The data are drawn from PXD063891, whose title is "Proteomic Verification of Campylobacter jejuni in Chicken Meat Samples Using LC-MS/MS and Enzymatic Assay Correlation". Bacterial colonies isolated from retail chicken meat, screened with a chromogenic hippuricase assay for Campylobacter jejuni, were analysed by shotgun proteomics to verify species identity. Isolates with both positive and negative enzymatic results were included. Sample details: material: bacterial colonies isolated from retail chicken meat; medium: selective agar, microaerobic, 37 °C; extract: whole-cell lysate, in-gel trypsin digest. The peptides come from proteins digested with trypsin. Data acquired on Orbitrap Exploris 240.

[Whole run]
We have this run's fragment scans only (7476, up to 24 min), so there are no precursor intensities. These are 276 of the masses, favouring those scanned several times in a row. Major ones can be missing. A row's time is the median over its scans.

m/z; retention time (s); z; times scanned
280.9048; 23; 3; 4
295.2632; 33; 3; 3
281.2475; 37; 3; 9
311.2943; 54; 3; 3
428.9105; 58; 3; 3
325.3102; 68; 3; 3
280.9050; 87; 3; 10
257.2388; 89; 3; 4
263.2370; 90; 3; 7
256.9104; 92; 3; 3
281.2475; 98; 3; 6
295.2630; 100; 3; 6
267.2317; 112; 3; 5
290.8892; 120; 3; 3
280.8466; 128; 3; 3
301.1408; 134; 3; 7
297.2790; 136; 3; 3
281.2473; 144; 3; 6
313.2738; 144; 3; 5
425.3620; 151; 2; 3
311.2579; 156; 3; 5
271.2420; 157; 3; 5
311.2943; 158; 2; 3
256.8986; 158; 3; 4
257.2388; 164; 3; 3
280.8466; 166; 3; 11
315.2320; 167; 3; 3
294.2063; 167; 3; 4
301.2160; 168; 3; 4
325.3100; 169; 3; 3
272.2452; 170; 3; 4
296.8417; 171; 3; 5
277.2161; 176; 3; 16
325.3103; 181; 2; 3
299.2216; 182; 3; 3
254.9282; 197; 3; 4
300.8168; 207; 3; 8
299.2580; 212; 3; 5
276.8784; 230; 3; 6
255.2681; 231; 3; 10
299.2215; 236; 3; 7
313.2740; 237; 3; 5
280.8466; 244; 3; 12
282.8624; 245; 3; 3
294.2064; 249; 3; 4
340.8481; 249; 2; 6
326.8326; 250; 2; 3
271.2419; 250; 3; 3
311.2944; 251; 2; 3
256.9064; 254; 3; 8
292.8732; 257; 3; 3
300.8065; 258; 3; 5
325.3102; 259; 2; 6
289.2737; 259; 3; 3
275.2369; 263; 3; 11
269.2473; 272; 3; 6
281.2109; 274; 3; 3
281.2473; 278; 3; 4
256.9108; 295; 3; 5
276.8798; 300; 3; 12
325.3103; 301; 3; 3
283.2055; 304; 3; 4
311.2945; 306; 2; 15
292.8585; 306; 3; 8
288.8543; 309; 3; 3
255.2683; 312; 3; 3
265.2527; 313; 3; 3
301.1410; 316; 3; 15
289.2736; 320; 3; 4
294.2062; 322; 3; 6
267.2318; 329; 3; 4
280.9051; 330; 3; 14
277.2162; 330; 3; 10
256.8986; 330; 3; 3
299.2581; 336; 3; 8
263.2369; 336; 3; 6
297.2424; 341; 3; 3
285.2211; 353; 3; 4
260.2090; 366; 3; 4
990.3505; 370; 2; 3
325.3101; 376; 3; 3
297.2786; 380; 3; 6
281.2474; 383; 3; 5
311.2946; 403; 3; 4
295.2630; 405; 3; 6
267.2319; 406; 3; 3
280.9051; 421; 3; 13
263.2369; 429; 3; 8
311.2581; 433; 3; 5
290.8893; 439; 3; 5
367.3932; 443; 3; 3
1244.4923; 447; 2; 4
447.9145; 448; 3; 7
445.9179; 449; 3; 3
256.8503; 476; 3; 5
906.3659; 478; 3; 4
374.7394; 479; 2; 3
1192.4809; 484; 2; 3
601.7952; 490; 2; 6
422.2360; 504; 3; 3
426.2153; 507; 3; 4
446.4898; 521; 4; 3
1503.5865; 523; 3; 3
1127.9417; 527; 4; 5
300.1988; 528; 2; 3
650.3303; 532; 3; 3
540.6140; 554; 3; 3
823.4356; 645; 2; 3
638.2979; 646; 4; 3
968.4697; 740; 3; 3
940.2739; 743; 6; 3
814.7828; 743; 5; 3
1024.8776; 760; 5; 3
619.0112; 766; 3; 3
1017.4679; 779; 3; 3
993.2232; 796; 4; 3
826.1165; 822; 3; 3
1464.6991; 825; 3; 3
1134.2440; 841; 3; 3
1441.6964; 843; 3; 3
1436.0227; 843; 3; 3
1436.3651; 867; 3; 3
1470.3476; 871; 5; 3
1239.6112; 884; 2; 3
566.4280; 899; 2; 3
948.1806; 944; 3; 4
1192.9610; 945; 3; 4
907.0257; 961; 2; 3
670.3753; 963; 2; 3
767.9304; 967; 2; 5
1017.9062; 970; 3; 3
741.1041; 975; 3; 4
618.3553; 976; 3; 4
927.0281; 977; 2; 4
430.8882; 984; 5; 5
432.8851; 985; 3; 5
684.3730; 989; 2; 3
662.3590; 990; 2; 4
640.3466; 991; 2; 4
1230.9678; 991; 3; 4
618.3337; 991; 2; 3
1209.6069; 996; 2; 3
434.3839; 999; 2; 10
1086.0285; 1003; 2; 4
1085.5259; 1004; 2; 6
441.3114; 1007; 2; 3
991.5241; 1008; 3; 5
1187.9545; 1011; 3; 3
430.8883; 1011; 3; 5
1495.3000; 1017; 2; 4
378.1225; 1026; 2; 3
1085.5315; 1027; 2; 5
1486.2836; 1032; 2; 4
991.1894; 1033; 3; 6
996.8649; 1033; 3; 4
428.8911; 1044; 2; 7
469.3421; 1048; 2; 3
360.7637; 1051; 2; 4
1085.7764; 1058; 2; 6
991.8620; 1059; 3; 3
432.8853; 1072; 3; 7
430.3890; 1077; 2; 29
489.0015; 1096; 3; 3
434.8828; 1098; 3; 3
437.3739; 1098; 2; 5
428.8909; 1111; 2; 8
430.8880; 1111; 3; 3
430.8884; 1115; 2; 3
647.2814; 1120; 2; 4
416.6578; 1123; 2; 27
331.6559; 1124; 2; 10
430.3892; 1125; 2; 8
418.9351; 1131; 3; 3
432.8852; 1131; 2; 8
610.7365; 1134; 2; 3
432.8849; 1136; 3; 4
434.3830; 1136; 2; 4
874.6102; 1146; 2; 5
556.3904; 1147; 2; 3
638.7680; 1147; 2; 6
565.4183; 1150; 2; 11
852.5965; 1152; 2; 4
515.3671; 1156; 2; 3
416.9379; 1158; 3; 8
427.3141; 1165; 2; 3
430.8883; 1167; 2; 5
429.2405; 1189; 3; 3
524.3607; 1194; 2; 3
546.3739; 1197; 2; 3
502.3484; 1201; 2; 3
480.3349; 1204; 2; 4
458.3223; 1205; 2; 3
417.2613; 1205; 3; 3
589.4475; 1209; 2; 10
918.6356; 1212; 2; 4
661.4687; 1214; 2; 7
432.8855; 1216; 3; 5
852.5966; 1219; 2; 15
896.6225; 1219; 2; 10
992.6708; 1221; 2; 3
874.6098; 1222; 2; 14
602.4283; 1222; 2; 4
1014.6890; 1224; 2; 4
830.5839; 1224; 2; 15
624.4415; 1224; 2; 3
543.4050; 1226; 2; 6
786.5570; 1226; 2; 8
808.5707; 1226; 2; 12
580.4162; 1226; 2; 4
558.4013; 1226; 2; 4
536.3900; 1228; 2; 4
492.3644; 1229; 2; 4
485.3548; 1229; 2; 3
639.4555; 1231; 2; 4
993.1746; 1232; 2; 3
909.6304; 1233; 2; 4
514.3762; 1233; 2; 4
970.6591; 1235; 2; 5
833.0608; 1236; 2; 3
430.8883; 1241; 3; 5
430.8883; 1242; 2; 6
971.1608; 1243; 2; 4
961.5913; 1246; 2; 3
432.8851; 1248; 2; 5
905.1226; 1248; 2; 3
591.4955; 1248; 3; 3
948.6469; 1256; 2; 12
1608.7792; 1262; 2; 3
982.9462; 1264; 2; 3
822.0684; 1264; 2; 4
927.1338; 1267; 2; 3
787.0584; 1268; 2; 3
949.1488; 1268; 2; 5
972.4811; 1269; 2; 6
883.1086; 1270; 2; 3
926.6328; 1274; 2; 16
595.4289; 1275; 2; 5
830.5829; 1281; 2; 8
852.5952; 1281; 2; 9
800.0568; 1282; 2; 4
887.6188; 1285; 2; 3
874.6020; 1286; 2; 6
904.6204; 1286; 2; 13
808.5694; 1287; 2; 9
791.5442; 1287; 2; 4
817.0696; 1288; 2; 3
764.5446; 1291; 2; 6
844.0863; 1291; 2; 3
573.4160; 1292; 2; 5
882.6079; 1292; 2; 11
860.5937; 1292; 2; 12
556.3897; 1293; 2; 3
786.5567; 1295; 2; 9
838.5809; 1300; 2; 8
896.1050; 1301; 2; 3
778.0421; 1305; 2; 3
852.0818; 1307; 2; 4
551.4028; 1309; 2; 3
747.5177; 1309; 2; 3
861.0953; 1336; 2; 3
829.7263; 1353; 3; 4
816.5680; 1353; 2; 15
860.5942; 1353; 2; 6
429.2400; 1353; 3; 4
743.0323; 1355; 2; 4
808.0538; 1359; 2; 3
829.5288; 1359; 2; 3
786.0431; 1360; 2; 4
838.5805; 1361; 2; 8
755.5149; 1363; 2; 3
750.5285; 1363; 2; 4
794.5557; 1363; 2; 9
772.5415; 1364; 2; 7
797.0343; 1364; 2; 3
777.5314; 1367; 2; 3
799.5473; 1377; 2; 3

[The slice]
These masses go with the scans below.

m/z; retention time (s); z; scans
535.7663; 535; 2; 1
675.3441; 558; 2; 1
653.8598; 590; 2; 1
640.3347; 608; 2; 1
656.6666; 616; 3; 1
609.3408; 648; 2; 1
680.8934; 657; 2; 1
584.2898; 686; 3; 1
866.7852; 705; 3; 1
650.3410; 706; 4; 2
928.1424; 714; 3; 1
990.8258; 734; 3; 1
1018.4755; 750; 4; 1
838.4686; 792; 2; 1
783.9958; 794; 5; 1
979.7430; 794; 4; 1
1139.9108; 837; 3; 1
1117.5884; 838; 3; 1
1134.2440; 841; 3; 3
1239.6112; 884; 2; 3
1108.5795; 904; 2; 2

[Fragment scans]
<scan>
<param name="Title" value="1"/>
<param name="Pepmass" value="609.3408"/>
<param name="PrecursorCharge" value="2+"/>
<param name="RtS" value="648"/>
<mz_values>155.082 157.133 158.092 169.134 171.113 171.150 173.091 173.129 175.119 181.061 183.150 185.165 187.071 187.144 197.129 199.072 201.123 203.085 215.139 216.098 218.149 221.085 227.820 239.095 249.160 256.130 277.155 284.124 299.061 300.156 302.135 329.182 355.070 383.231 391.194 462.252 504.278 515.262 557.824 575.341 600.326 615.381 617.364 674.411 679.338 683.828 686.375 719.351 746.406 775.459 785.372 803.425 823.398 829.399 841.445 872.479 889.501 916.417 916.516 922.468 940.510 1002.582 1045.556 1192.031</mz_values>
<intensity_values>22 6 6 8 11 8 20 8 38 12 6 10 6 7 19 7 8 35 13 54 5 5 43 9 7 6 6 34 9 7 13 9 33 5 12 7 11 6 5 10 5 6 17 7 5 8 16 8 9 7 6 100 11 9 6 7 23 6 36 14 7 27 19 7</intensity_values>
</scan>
Peak identities:
- y4, 462.252
- y5 +L, 575.341
- y6 +V, 674.411
- y7 +T, 775.459
- y8 +N, 889.501
- y9 +I, 1002.582
- b2 +SQ, 216.098
- b3 +I, 329.182
- y8-NH3, 872.479
- b2-NH3, 199.072
Interpretation: SQINTVLDSIK, probability 0.75 / SQINTVIDSIK, probability 0.25
Leucine and isoleucine cannot be told apart here.

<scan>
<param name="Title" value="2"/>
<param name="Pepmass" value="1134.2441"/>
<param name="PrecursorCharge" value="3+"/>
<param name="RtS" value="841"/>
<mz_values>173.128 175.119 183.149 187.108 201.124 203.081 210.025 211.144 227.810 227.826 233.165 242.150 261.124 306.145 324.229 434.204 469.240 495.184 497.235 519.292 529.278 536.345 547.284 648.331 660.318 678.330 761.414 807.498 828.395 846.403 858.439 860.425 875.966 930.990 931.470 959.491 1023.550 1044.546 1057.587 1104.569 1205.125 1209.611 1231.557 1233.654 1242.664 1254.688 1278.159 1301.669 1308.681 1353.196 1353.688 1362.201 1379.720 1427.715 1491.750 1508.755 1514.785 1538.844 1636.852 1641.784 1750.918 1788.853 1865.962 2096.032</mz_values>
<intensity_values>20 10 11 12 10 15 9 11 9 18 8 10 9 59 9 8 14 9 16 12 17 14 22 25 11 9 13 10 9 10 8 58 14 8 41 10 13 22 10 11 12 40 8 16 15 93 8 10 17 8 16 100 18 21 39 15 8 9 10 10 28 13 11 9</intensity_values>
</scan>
Peak identities:
- y1 +R, 175.119
- y8, 860.425
- y9 +A, 931.470
- y10 +L, 1044.546
- y12 +PL, 1254.688
- y16, 1538.844
- y18 +PD, 1750.918
- y18++, 875.966
- y22++, 1104.569
- y25++ +IAY, 1278.159
- b9, 846.403
- b10 +I, 959.491
- y16-NH3++, 761.414
- y17-NH3, 1636.852
- y19-H2O++, 930.990
- b9-H2O, 828.395
- int(IAG), 242.150
- int(LPL), 324.229
- int(PDGGGL), 497.235
Interpretation: ALMEAGTTAIAYETVQPDGGGLPLLAPMSEIAGR, probability 0.90

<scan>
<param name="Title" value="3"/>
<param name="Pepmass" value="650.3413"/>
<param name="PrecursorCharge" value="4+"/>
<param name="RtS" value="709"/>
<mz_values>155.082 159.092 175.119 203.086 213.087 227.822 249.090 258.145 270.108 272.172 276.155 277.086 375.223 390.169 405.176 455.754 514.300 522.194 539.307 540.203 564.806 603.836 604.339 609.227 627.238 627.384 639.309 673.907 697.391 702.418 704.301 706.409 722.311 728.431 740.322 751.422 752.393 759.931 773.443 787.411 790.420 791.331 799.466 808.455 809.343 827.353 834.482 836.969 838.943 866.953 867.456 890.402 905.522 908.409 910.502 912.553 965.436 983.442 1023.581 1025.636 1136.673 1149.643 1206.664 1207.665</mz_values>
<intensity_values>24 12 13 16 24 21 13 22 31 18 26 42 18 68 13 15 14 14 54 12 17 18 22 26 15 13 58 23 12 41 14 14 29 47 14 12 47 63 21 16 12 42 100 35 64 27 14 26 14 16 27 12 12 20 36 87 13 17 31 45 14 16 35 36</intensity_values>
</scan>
Peak identities:
- y2 +EK, 276.155
- y3 +V, 375.223
- y7, 773.443
- y8 +H, 910.502
- y8++, 455.754
- y9 +L, 1023.581
- y10 +L, 1136.673
- y12++ +PL, 673.907
- y13++ +G, 702.418
- y14++ +D, 759.931
- y15++ +P, 808.455
- y15+++, 539.307
- y16++ +G, 836.969
- b5, 540.203
- b6 +S, 627.238
- b7 +L, 740.322
- b8 +S, 827.353
- b10 +VG, 983.442
- y2-H2O, 258.145
- y14-NH3++, 751.422
- b5-H2O, 522.194
- b6-H2O, 609.227
- b7-H2O, 722.311
- b8-H2O, 809.343
- b8-H2O++, 405.176
- b9-H2O, 908.409
- b10-H2O, 965.436
- int(GP), 155.082
- int(PD), 213.087
- int(GPD), 270.108
Interpretation: ESDAHSLSVGPDGPLLLHDVALVEK, probability 0.99

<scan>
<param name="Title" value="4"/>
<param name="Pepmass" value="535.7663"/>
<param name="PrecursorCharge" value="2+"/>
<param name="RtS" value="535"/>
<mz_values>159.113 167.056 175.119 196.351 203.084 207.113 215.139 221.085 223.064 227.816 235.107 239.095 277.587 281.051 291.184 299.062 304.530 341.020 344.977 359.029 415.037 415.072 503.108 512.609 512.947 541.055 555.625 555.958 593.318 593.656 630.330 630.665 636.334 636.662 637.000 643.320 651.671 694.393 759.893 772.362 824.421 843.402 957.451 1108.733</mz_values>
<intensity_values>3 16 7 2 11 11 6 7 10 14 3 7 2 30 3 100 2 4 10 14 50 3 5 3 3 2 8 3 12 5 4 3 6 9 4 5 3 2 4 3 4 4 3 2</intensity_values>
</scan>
Peak identities:
- y1 +R, 175.119
- y5, 643.320
- y6 +E, 772.362
- y7 +A, 843.402
- y8 +N, 957.451
Interpretation: INAEYAAYR, probability 0.90

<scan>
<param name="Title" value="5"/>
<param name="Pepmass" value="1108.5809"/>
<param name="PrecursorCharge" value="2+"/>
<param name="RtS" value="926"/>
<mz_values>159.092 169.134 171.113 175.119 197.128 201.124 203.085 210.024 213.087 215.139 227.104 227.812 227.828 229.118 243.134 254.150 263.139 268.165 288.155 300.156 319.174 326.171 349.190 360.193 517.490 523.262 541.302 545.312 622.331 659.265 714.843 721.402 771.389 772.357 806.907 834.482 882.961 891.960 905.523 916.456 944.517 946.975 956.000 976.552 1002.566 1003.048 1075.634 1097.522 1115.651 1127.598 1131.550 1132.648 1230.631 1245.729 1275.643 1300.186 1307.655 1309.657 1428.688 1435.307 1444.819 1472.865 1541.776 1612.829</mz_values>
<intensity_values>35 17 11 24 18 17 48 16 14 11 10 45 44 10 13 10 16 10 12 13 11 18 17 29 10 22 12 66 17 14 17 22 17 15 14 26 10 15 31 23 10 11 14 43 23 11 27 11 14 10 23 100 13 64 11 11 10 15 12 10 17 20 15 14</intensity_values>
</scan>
Peak identities:
- y3 +MAK, 349.190
- y5 +PV, 545.312
- y10, 1002.566
- y11 +I, 1115.651
- y14 +ESI, 1444.819
- b6, 659.265
- b7 +I, 772.357
- y2-NH3, 201.124
Interpretation: MSDPDLIESIISAVSIPVMAK, probability 0.90

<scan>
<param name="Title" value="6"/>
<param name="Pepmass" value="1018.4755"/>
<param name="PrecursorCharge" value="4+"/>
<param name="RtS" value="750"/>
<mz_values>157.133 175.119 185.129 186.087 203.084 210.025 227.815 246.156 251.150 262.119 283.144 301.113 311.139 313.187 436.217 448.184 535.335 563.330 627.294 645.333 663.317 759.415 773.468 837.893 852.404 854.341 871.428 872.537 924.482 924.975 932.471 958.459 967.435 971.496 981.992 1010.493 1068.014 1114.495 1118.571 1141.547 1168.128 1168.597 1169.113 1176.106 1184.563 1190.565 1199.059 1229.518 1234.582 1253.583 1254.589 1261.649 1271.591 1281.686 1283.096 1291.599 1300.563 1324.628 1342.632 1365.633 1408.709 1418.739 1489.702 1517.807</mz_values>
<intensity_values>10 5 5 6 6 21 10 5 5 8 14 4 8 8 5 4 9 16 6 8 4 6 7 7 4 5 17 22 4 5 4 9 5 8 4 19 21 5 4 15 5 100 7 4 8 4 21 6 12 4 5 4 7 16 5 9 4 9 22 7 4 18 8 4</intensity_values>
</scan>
Peak identities: -
Interpretation: no reliable match

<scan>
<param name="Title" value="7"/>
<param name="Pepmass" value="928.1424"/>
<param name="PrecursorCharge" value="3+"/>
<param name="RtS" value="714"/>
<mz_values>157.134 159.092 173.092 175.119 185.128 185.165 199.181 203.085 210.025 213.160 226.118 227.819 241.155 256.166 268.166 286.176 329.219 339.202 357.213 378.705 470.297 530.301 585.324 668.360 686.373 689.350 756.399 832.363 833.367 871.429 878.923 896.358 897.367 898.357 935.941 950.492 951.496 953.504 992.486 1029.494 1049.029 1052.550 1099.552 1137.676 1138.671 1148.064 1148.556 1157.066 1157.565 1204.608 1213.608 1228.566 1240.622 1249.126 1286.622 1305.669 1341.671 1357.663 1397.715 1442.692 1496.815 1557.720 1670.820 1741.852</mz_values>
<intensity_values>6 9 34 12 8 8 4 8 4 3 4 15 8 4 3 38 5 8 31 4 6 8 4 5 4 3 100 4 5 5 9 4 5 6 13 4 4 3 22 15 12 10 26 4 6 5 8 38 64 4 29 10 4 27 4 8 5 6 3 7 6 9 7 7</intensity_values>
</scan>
Peak identities:
- y1 +R, 175.119
- y4 +QQV, 530.301
- y6 +PE, 756.399
- y6++, 378.705
- y7 +D, 871.429
- y9 +TG, 1029.494
- y11 +WA, 1286.622
- y15++, 878.923
- y16++ +N, 935.941
- y17++ +I, 992.486
- y18++ +I, 1049.029
- y19++ +T, 1099.552
- y20++ +D, 1157.066
- y21++ +I, 1213.608
- y22++ +A, 1249.126
- y23++ +L, 1305.669
- b2 +TA, 173.092
- b3 +L, 286.176
- b4 +A, 357.213
- b5 +I, 470.297
- b6 +D, 585.324
- b7 +T, 686.373
- b14, 1496.815
- y20-H2O++, 1148.064
- y20-NH3++, 1148.556
- y21-H2O++, 1204.608
- y22-NH3++, 1240.622
- b3-H2O, 268.166
- b4-H2O, 339.202
- b7-H2O, 668.360
- a4, 329.219
- int(AL-CO), 157.134
- int(AL), 185.128
- int(ALA), 256.166
- imm. W, 159.092
- y20++ 13C, 1157.565
Interpretation: TALAIDTIINQRDAWATGDPEQQVR, probability 0.99

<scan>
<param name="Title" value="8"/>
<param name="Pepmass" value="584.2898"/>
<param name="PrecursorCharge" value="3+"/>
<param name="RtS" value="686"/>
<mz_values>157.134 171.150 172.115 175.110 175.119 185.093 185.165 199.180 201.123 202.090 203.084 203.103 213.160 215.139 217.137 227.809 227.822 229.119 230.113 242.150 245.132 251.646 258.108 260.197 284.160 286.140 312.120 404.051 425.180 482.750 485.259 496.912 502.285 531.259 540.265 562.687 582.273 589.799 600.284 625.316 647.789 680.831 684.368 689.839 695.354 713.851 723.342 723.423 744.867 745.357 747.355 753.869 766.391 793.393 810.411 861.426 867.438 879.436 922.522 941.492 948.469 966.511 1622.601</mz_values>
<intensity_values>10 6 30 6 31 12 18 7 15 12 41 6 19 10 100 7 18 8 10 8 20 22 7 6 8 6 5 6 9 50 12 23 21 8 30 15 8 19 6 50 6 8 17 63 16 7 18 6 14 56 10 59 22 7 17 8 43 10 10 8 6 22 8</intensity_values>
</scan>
Peak identities:
- y1 +R, 175.119
- y4 +NGR, 502.285
- y4++, 251.646
- y8++, 482.750
- y9++ +D, 540.265
- y10++ +V, 589.799
- y11++ +A, 625.316
- y12++ +E, 689.839
- y13++ +Q, 753.869
- y14++ +L, 810.411
- b2 +ML, 245.132
- y4-NH3, 485.259
- y5-NH3, 600.284
- y6-NH3, 747.355
- y9-H2O++, 531.259
- y12-H2O++, 680.831
- y13-H2O++, 744.867
- y13-NH3++, 745.357
- a2, 217.137
- int(SL), 201.123
- int(QE-CO), 230.113
- int(LQ), 242.150
- int(QE), 258.108
- int(AVD), 286.140
Interpretation: MLQEAVDSLFDNGRR, probability 0.99
Looks chimeric with: TTVTAIEMFR (2+, m/z 584.81): b2 203.103, y4 582.273, y5 695.354, y6 766.391, y7 867.438, y8 966.511

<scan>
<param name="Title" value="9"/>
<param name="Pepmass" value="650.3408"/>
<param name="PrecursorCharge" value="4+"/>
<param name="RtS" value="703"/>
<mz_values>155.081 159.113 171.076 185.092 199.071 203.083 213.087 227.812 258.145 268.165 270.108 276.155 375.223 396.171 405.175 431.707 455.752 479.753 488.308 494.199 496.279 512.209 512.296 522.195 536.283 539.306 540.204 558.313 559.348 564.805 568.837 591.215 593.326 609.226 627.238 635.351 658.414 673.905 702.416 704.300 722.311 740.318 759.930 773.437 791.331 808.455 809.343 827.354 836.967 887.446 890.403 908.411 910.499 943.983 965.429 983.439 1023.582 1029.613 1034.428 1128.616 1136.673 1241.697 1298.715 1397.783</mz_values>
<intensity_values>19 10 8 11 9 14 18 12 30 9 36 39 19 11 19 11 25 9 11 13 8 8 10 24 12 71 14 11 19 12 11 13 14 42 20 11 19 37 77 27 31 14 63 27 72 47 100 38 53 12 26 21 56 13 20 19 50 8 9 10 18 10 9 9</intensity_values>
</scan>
Same precursor as scan 3 and at about the same time. Recurring here: that scan's y9, y10, y12++, y13++, y14++, y15++, y15+++ and y16++.
Peak identities:
- y2 +EK, 276.155
- y3 +V, 375.223
- y4 +L, 488.308
- y5 +A, 559.348
- y6 +V, 658.414
- y7 +D, 773.437
- y8 +H, 910.499
- y8++, 455.752
- y9 +L, 1023.582
- y9++, 512.296
- y10 +L, 1136.673
- y10++, 568.837
- y12++ +PL, 673.905
- y13++ +G, 702.416
- y14++ +D, 759.930
- y15++ +P, 808.455
- y15+++, 539.306
- y16++ +G, 836.967
- y16+++, 558.313
- b5, 540.204
- b6 +S, 627.238
- b7 +L, 740.318
- b8 +S, 827.354
- b10 +VG, 983.439
- y2-H2O, 258.145
- b2-H2O, 199.071
- b5-H2O, 522.195
- b6-H2O, 609.226
- b7-H2O, 722.311
- b8-H2O, 809.343
- b8-H2O++, 405.175
- b9-H2O, 908.411
- b10-H2O, 965.429
- a5, 512.209
- int(GP), 155.081
- int(PD-CO), 185.092
- int(PD), 213.087
- int(GPL), 268.165
- int(GPD), 270.108
- int(PDGPLL), 593.326
Interpretation: ESDAHSLSVGPDGPLLLHDVALVEK, probability 0.99

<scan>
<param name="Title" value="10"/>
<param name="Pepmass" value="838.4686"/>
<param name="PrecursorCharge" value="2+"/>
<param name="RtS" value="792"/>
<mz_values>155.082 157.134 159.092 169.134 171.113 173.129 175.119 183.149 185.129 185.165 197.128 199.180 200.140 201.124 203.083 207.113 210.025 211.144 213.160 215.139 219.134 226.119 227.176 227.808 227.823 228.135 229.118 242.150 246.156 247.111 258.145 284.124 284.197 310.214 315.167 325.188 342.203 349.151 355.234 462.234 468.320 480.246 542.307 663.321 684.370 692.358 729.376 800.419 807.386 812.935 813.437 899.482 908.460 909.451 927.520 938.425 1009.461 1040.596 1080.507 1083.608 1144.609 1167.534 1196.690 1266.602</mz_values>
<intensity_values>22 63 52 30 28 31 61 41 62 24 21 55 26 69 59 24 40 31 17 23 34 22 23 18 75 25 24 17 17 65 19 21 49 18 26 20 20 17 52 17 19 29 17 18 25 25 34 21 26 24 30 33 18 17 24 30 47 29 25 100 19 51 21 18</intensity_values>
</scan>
Peak identities:
- y2 +SL, 219.134
- y5 +FGG, 480.246
- b2 +AI, 185.129
- b3 +V, 284.197
- b4 +A, 355.234
- b5 +L, 468.320
- b11, 1083.608
- b11++, 542.307
- b12 +I, 1196.690
- y2-H2O, 201.124
- y3-H2O, 258.145
- y4-H2O, 315.167
- y5-H2O, 462.234
- a2, 157.134
- int(IDI), 342.203
- int(FGGS), 349.151
Interpretation: AIVALKDGSIDIFGGSL, probability 0.99
Looks chimeric with: LTKDIELNIPLVSAAMDTVTESR (3+, m/z 839.45): y1 175.119, b2 215.139, y6 692.358, y7 807.386, b8 927.520, y8 938.425, y9 1009.461, b9 1040.596, y10 1080.507, y11 1167.534, y12 1266.602

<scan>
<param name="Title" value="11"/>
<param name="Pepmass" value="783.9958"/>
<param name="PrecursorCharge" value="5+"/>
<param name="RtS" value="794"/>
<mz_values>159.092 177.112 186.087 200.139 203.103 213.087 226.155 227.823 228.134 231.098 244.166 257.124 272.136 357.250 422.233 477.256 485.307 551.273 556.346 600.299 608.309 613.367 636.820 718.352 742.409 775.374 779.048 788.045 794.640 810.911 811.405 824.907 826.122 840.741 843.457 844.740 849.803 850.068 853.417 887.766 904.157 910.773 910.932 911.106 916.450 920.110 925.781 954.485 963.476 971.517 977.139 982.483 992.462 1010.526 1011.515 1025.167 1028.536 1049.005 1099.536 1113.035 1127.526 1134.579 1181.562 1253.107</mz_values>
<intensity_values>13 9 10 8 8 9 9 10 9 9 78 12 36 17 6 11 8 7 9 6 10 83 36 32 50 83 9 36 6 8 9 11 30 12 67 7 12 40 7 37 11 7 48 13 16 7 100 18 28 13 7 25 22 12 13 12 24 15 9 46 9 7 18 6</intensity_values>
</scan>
Peak identities:
- y2 +PK, 244.166
- y3 +L, 357.250
- y4 +Q, 485.307
- y5 +A, 556.346
- y6 +G, 613.367
- y7 +E, 742.409
- y8 +T, 843.457
- y8++, 422.233
- y9 +Q, 971.517
- y10 +G, 1028.536
- y20++, 1134.579
- b2 +RD, 272.136
- b10++, 608.309
- b11++ +G, 636.820
- b12++ +Y, 718.352
- b13++ +N, 775.374
- b14++ +V, 824.907
- b15++ +G, 853.417
- b16++ +D, 910.932
- b17++ +Y, 992.462
- b18++ +L, 1049.005
- b19++ +Q, 1113.035
- b20++ +H, 1181.562
- b20+++, 788.045
- b21+++ +W, 850.068
- b22+++ +L, 887.766
- b23+++ +N, 925.781
- b24+++ +I, 963.476
- b25+++ +G, 982.483
- b26+++ +Q, 1025.167
- y2-H2O, 226.155
- y9-NH3, 954.485
- y9-H2O++, 477.256
- y10-H2O, 1010.526
- y10-NH3, 1011.515
- int(GQ), 186.087
- int(LN-CO), 200.139
- int(TE-CO), 203.103
- int(DP), 213.087
- int(LN), 228.134
- int(TE), 231.098
- int(GAQ), 257.124
- int(HWLN), 551.273
- imm. W, 159.092
Interpretation: RDPMAMRPFIGYNVGDYLQHWLNIGQTEGAQLPK, probability 0.99

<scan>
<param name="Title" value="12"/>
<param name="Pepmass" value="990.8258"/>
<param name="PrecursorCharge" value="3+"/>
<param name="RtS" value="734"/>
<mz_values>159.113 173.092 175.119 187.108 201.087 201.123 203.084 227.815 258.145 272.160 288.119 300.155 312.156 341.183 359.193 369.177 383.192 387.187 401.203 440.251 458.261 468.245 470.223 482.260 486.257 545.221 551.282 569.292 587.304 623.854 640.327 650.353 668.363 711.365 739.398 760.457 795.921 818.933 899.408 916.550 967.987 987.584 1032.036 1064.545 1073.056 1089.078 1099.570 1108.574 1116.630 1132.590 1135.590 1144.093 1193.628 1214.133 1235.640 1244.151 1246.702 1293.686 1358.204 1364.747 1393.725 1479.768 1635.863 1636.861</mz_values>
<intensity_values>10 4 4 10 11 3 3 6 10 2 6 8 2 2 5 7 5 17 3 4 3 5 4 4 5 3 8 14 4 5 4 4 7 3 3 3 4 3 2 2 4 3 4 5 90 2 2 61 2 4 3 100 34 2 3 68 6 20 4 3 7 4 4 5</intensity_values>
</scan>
Peak identities:
- y7, 760.457
- y9 +GV, 916.550
- y10 +A, 987.584
- y11 +E, 1116.630
- y13 +TF, 1364.747
- y14 +D, 1479.768
- y16 +GV, 1635.863
- y20++, 1032.036
- b2 +TA, 173.092
- b3 +D, 288.119
- b6 +AGE, 545.221
- y2-NH3, 201.123
- y5-H2O++, 258.145
- y16 13C, 1636.861
Interpretation: TADAGEYSLGQELGVDTFEAGVKVDVTAK, probability 0.90

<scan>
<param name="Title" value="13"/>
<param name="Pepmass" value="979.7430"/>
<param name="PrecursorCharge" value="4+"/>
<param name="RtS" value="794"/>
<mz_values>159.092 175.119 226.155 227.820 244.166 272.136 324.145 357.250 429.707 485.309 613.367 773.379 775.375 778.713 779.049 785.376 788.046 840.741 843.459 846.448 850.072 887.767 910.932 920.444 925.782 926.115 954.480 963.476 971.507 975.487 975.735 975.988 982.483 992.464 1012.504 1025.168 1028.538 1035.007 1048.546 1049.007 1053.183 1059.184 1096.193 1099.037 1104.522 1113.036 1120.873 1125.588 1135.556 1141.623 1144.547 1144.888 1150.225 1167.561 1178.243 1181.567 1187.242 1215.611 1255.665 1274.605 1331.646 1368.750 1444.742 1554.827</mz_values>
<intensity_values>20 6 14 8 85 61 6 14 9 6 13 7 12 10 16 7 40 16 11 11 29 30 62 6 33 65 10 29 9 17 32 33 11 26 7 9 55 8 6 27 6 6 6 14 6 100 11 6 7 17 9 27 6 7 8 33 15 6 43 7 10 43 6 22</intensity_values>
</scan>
Same neutral mass as scan 11, in a different charge state and at about the same time. The peaks in common include that scan's b26+++, y2, y3, y4, y6, y8, y9 and y10.
Peak identities:
- y2 +PK, 244.166
- y3 +L, 357.250
- y4 +Q, 485.309
- y6 +GA, 613.367
- y8 +TE, 843.459
- y9 +Q, 971.507
- y10 +G, 1028.538
- y11 +I, 1141.623
- y12 +N, 1255.665
- y13 +L, 1368.750
- y14 +W, 1554.827
- y15++ +H, 846.448
- y18++ +YLQ, 1048.546
- b2 +RD, 272.136
- b7++, 429.707
- b10 +PFI, 1215.611
- b13++ +GYN, 775.375
- b16++ +VGD, 910.932
- b17++ +Y, 992.464
- b18++ +L, 1049.007
- b19++ +Q, 1113.036
- b20++ +H, 1181.567
- b20+++, 788.046
- b21++ +W, 1274.605
- b21+++, 850.072
- b22+++ +L, 887.767
- b23+++ +N, 925.782
- b24+++ +I, 963.476
- b25+++ +G, 982.483
- b26+++ +Q, 1025.168
- b29+++ +TEG, 1120.873
- b30+++ +A, 1144.547
- b31+++ +Q, 1187.242
- y2-H2O, 226.155
- y9-NH3, 954.480
- b19-NH3++, 1104.522
- prec-NH3++++, 975.487
- int(HW), 324.145
- imm. W, 159.092
- b23+++ 13C, 926.115
- prec-NH3++++ 13C, 975.735
- prec-NH3++++ 13C2, 975.988
- b30+++ 13C, 1144.888
Interpretation: RDPMAMRPFIGYNVGDYLQHWLNIGQTEGAQLPK, probability 0.99

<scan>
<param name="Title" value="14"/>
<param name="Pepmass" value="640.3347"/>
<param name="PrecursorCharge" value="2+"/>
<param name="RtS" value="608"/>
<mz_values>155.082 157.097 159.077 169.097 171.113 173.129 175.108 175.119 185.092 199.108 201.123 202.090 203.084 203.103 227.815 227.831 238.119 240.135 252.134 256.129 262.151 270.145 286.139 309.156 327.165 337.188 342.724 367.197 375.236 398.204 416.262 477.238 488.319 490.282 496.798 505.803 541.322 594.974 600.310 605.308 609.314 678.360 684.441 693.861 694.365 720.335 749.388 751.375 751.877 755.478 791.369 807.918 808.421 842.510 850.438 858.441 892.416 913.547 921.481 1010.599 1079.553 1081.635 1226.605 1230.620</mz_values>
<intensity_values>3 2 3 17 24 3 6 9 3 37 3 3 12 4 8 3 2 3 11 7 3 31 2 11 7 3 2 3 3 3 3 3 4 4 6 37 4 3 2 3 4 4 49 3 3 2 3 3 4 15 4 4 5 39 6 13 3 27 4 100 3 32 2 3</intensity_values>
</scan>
Peak identities:
- y1 +R, 175.119
- y3 +LQ, 416.262
- y5 +FD, 678.360
- y7 +TA, 850.438
- y8 +A, 921.481
- y10 +SA, 1079.553
- b2 +VT, 201.123
- b8, 749.388
- b3-H2O, 270.145
- a2, 173.129
Interpretation: VTSAATAFDLQR, probability 0.90
Looks chimeric with: TPAPASAPVLLSR (2+, m/z 640.37): b2 199.108, y2 262.151, b4 367.197, y3 375.236, y4 488.319, y6 684.441, y7 755.478, y8 842.510, y9 913.547, y10 1010.599, y11 1081.635

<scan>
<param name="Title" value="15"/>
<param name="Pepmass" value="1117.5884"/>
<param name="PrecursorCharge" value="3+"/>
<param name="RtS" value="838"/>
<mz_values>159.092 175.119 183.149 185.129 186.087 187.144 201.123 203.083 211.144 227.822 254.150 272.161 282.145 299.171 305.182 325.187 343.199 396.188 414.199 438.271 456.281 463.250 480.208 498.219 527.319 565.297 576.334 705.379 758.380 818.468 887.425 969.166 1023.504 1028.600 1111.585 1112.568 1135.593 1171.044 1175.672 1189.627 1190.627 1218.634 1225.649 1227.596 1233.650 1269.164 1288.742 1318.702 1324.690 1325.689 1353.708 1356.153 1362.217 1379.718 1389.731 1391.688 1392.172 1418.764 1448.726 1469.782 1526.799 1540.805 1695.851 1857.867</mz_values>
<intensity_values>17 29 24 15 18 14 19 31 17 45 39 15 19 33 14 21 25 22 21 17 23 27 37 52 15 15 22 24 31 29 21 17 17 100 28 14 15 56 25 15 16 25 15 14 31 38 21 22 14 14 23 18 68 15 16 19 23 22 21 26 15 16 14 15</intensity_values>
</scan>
Peak identities:
- y3 +SAK, 305.182
- y5 +GT, 463.250
- y6 +L, 576.334
- y7 +E, 705.379
- y8 +L, 818.468
- y10 +PI, 1028.600
- y11 +F, 1175.672
- y12 +L, 1288.742
- y22++, 1218.634
- y23++ +T, 1269.164
- y24++ +V, 1318.702
- y25++ +S, 1362.217
- y26++ +I, 1418.764
- y28++ +DT, 1526.799
- b2 +QG, 186.087
- b3 +L, 299.171
- b4 +D, 414.199
- y2-NH3, 201.123
- y25-NH3++, 1353.708
- b3-NH3, 282.145
- b4-H2O, 396.188
- b5-NH3, 498.219
- b19-NH3++, 1023.504
- b25-NH3++, 1379.718
- prec-H2O+++, 1111.585
- int(PI-CO), 183.149
- int(PI), 211.144
Interpretation: QGLDTISVTGNVLRDYNTDLFPILELGTSAK, probability 0.99
Looks chimeric with: LSALALAGSLIPTTIAGHAFWEQDEPEASAQR (3+, m/z 1117.57): y1 175.119, b3 272.161, b5 456.281, y7 758.380, y8 887.425

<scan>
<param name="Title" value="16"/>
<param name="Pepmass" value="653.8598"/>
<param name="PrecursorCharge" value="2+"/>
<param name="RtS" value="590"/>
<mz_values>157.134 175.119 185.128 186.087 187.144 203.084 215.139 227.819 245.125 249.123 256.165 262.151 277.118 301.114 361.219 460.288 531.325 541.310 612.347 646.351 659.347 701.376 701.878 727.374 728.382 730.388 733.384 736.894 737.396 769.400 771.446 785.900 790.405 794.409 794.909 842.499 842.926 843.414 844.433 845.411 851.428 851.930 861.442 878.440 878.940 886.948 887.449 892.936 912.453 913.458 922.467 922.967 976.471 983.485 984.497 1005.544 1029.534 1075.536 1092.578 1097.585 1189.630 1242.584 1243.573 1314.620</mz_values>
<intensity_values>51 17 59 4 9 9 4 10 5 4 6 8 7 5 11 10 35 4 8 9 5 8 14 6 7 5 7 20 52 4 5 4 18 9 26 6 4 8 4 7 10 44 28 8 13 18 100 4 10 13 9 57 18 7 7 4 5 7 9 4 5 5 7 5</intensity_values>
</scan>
Peak identities:
- y1 +R, 175.119
- y7, 771.446
- y9 +YA, 1005.544
- y10 +S, 1092.578
- b2 +TL, 215.139
- y5-NH3, 541.310
- a2, 187.144
Interpretation: TLSYAVNQAAIR, probability 0.90
Looks chimeric with: LAANDAGRIVDAGSDAVVSR (3+, m/z 653.01): b2 185.128, b3 256.165, y2 262.151, y3 361.219, y4 460.288, y5 531.325, y6 646.351, y7 733.384, b8 769.400, y8 790.405, y9 861.442, y10 976.471, y11 1075.536

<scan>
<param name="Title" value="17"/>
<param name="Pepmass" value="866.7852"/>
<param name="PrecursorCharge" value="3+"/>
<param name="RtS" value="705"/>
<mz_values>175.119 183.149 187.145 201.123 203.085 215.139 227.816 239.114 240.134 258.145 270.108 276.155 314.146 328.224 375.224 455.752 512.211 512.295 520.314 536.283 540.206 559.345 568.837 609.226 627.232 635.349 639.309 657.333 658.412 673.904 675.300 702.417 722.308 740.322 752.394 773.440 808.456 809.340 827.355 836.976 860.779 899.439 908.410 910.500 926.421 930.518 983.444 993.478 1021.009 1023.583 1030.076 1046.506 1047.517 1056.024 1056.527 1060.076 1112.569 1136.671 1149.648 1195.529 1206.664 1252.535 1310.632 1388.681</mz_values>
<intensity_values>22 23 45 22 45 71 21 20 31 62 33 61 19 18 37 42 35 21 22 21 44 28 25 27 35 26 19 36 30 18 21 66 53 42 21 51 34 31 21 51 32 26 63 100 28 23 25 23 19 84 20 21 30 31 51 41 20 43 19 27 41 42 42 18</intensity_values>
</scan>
The same neutral mass as scan 9, in a different charge state and at about the same time. The peaks in common include scan 9's y8++, y9, y9++, y10, y10++, y12++, y13++ and y15++.
Peak identities:
- y2 +EK, 276.155
- y3 +V, 375.224
- y5 +AL, 559.345
- y6 +V, 658.412
- y7 +D, 773.440
- y8 +H, 910.500
- y8++, 455.752
- y9 +L, 1023.583
- y9++, 512.295
- y10 +L, 1136.671
- y10++, 568.837
- y12++ +PL, 673.904
- y13++ +G, 702.417
- y15++ +PD, 808.456
- y20++, 1030.076
- b5, 540.206
- b6 +S, 627.232
- b7 +L, 740.322
- b8 +S, 827.355
- b9 +V, 926.421
- b10 +G, 983.444
- b12 +PD, 1195.529
- b13 +G, 1252.535
- b14++ +P, 675.300
- b21++, 1056.024
- b22++ +L, 1112.569
- y2-H2O, 258.145
- b6-H2O, 609.226
- b7-H2O, 722.308
- b8-H2O, 809.340
- b9-H2O, 908.410
- a5, 512.211
- prec-H2O+++, 860.779
- int(SL), 201.123
- int(GPD), 270.108
- b21++ 13C, 1056.527
Interpretation: ESDAHSLSVGPDGPLLLHDVALVEK, probability 0.99

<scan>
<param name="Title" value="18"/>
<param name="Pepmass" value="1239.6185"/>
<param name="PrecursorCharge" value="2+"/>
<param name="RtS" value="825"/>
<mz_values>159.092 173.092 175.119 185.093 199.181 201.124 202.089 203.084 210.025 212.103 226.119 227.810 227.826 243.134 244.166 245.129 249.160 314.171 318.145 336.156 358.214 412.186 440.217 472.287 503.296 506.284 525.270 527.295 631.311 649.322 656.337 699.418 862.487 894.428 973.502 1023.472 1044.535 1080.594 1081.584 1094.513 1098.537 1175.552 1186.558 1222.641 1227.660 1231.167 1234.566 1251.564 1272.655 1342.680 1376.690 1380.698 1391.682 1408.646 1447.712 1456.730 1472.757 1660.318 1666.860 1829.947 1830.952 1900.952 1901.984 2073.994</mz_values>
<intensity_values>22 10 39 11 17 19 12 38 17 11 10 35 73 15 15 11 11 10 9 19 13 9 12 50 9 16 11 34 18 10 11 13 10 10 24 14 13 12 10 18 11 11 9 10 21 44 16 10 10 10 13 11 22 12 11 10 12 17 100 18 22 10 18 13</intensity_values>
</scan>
Peak identities:
- y1 +R, 175.119
- y4 +PLS, 472.287
- y7 +GAV, 699.418
- y8 +Y, 862.487
- y10 +AF, 1080.594
- y11 +F, 1227.660
- y12 +D, 1342.680
- y13 +N, 1456.730
- y15 +PL, 1666.860
- y16 +Y, 1829.947
- y17 +A, 1900.952
- b2 +TA, 173.092
- b3 +Y, 336.156
- b6 +LEA, 649.322
- y2-NH3, 245.129
- y3-NH3, 358.214
- b3-H2O, 318.145
- b6-H2O, 631.311
- b11-NH3, 1234.566
- int(LEA), 314.171
- int(PLND), 440.217
- y16 13C, 1830.952
Interpretation: TAYLEAYPLNDFAFYGAVPLSR, probability 0.99

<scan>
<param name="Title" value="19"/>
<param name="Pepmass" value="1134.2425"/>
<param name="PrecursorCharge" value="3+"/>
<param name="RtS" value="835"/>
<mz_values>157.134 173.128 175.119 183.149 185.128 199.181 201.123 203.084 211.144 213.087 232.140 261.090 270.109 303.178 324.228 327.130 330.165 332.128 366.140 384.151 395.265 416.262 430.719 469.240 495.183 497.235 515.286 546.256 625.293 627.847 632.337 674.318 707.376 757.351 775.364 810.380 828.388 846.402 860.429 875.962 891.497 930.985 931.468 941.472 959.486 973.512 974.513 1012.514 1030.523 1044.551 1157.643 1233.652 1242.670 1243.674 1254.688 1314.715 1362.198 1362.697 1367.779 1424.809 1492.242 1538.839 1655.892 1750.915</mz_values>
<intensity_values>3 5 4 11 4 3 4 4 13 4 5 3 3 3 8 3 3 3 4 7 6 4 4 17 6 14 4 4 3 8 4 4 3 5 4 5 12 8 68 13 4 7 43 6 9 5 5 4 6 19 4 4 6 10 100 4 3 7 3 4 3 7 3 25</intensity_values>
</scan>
Same precursor as scan 2 and at about the same time. Recurring here: that scan's y1, y8, y9, y10, y12, y16, y18 and y18++.
Peak identities:
- y1 +R, 175.119
- y2 +G, 232.140
- y3 +A, 303.178
- y4 +I, 416.262
- y6 +SE, 632.337
- y8 +PM, 860.429
- y8++, 430.719
- y9 +A, 931.468
- y10 +L, 1044.551
- y11 +L, 1157.643
- y12 +P, 1254.688
- y12++, 627.847
- y13 +L, 1367.779
- y16 +GGG, 1538.839
- y18 +PD, 1750.915
- y18++, 875.962
- b2 +AL, 185.128
- b7, 674.318
- b8 +T, 775.364
- b9 +A, 846.402
- b10 +I, 959.486
- b11 +A, 1030.523
- y19-H2O++, 930.985
- b8-H2O, 757.351
- b9-H2O, 828.388
- b10-H2O, 941.472
- b11-H2O, 1012.514
- a2, 157.134
- int(TV-CO), 173.128
- int(LP-CO), 183.149
- int(TV), 201.123
- int(LP), 211.144
- int(PD), 213.087
- int(ME), 261.090
- int(PDG), 270.109
- int(LPL), 324.228
- int(PDGG), 327.130
- int(ETV), 330.165
- int(MEA), 332.128
- int(PDGGG), 384.151
- int(PLLA), 395.265
- int(PDGGGL), 497.235
Interpretation: ALMEAGTTAIAYETVQPDGGGLPLLAPMSEIAGR, probability 0.99

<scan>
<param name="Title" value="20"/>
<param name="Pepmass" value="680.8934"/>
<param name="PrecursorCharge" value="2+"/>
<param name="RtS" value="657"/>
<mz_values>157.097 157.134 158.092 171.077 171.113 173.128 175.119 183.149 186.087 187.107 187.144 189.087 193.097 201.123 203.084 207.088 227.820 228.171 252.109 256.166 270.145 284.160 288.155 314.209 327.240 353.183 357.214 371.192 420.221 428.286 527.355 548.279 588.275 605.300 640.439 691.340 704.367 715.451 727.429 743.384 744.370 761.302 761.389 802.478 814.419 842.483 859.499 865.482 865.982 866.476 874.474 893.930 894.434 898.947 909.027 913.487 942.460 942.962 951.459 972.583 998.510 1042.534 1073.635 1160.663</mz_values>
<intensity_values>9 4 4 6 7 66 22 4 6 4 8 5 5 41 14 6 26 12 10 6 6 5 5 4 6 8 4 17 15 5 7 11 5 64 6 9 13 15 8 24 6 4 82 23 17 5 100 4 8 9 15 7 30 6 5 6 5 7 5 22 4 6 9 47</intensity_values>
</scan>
Peak identities:
- y1 +R, 175.119
- y7, 715.451
- y8 +S, 802.478
- y9 +G, 859.499
- y10 +I, 972.583
- y11 +T, 1073.635
- y12 +S, 1160.663
- b2 +TV, 201.123
- b3 +S, 288.155
- y1-NH3, 158.092
- b3-H2O, 270.145
- b4-H2O, 371.192
- a2, 173.128
- int(ST-H2O), 171.077
- int(IG), 171.113
- int(VS), 187.107
- int(ST), 189.087
- int(LSI), 314.209
Interpretation: TVSTIGSGALSIVR, probability 0.99
Looks chimeric with: VKVTVLGEKELAAGGYGGLIGVGQGSTR (4+, m/z 679.88): b2 228.171, b3 327.240, y4 420.221, b4 428.286, b5 527.355, y5 548.279, y6 605.300, b6 640.439, y7 704.367, y8 761.389, y9 874.474

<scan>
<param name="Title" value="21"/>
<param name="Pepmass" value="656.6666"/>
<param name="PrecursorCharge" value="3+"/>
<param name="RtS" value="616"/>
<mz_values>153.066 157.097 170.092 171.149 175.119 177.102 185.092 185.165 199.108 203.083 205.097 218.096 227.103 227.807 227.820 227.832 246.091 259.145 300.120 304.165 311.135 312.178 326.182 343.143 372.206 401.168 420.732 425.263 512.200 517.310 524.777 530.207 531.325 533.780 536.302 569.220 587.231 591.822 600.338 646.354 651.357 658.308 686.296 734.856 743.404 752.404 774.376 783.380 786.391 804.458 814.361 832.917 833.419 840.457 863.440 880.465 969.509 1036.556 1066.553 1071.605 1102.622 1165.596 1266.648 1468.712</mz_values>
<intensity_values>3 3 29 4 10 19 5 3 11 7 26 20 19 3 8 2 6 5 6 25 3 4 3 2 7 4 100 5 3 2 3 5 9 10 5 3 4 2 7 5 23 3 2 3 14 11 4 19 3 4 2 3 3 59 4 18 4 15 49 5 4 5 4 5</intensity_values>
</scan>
Peak identities:
- y1 +R, 175.119
- y2 +H, 312.178
- y3 +I, 425.263
- y5 +PE, 651.357
- y5++, 326.182
- y6 +T, 752.404
- y7 +Q, 880.465
- y9 +GV, 1036.556
- y10 +E, 1165.596
- y11 +T, 1266.648
- y13 +SD, 1468.712
- y13++, 734.856
- y14++ +P, 783.380
- y15++ +V, 832.917
- b2 +GF, 205.097
- b3 +V, 304.165
- y7-NH3, 863.440
- y14-H2O++, 774.376
- a2, 177.102
- int(PSD), 300.120
- int(PSDT), 401.168
- int(PSDTE), 530.207
- int(PSDTEG), 587.231
- y15++ 13C, 833.419
Interpretation: GFVVPSDTEGVQTPEIHR, probability 0.99

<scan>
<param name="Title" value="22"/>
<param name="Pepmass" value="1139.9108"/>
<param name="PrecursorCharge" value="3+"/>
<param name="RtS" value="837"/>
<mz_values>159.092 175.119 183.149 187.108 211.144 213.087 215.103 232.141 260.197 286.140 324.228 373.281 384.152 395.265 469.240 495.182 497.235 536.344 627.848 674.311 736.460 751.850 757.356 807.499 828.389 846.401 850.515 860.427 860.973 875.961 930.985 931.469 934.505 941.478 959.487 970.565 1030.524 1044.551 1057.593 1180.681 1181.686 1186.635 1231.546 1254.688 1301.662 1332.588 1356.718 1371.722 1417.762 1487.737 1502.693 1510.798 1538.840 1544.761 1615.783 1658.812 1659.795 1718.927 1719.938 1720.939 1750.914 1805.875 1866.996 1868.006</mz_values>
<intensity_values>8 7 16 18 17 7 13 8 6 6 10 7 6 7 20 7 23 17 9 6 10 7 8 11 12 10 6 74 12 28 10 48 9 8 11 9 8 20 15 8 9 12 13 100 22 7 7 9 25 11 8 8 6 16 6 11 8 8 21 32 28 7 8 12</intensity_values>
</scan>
Peak identities:
- y1 +R, 175.119
- y2 +G, 232.141
- y8, 860.427
- y9 +A, 931.469
- y10 +L, 1044.551
- y12 +PL, 1254.688
- y12++, 627.848
- y16, 1538.840
- b9, 846.401
- b10 +I, 959.487
- b11 +A, 1030.524
- b8-H2O, 757.356
- b9-H2O, 828.389
- b10-H2O, 941.478
- int(LPL), 324.228
- int(PLLA), 395.265
Interpretation: ALMEAGTTAIAYETVQP[+15.9949]DGGGLPLLAPMSEIAGR selected as M+1, probability 0.90

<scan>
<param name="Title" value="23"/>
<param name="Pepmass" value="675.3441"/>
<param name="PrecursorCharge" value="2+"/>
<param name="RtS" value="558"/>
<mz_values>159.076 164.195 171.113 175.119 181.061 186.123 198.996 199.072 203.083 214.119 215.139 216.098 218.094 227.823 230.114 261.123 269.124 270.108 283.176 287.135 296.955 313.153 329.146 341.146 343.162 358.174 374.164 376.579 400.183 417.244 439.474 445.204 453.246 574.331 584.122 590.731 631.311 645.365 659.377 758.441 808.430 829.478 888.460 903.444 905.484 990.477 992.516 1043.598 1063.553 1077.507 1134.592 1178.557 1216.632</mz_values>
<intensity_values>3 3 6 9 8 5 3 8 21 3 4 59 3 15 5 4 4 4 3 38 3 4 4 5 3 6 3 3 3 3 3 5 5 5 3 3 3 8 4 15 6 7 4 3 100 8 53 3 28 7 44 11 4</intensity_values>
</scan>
Peak identities:
- y1 +R, 175.119
- y5, 574.331
- y6 +A, 645.365
- y7 +Y, 808.430
- y8 +P, 905.484
- y8++, 453.246
- y9 +S, 992.516
- y10 +A, 1063.553
- y11 +A, 1134.592
- b2 +SQ, 216.098
- b3 +A, 287.135
- b4 +A, 358.174
- b5 +S, 445.204
- y8-NH3, 888.460
- b2-NH3, 199.072
- b3-H2O, 269.124
- b3-NH3, 270.108
- b4-NH3, 341.146
- int(AS), 159.076
- int(LT), 215.139
- int(AAS), 230.114
- int(PY), 261.123
Interpretation: SQAASPYANALTR, probability 0.99

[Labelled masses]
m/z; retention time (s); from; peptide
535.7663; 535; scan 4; INAEYAAYR
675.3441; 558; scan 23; SQAASPYANALTR
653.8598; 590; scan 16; TLSYAVNQAAIR
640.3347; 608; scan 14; VTSAATAFDLQR
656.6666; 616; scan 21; GFVVPSDTEGVQTPEIHR
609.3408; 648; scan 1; SQINTVLDSIK (I or L uncertain)
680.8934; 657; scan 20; TVSTIGSGALSIVR
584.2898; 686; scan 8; MLQEAVDSLFDNGRR
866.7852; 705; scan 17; ESDAHSLSVGPDGPLLLHDVALVEK
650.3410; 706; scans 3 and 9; ESDAHSLSVGPDGPLLLHDVALVEK
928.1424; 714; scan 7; TALAIDTIINQRDAWATGDPEQQVR
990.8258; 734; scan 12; TADAGEYSLGQELGVDTFEAGVKVDVTAK
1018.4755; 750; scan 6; no label
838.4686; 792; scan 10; AIVALKDGSIDIFGGSL
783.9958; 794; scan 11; RDPMAMRPFIGYNVGDYLQHWLNIGQTEGAQLPK
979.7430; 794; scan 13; RDPMAMRPFIGYNVGDYLQHWLNIGQTEGAQLPK
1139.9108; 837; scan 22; ALMEAGTTAIAYETVQP[+15.9949]DGGGLPLLAPMSEIAGR selected as M+1
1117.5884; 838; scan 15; QGLDTISVTGNVLRDYNTDLFPILELGTSAK
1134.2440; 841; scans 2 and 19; ALMEAGTTAIAYETVQPDGGGLPLLAPMSEIAGR
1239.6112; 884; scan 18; TAYLEAYPLNDFAFYGAVPLSR
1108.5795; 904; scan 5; MSDPDLIESIISAVSIPVMAK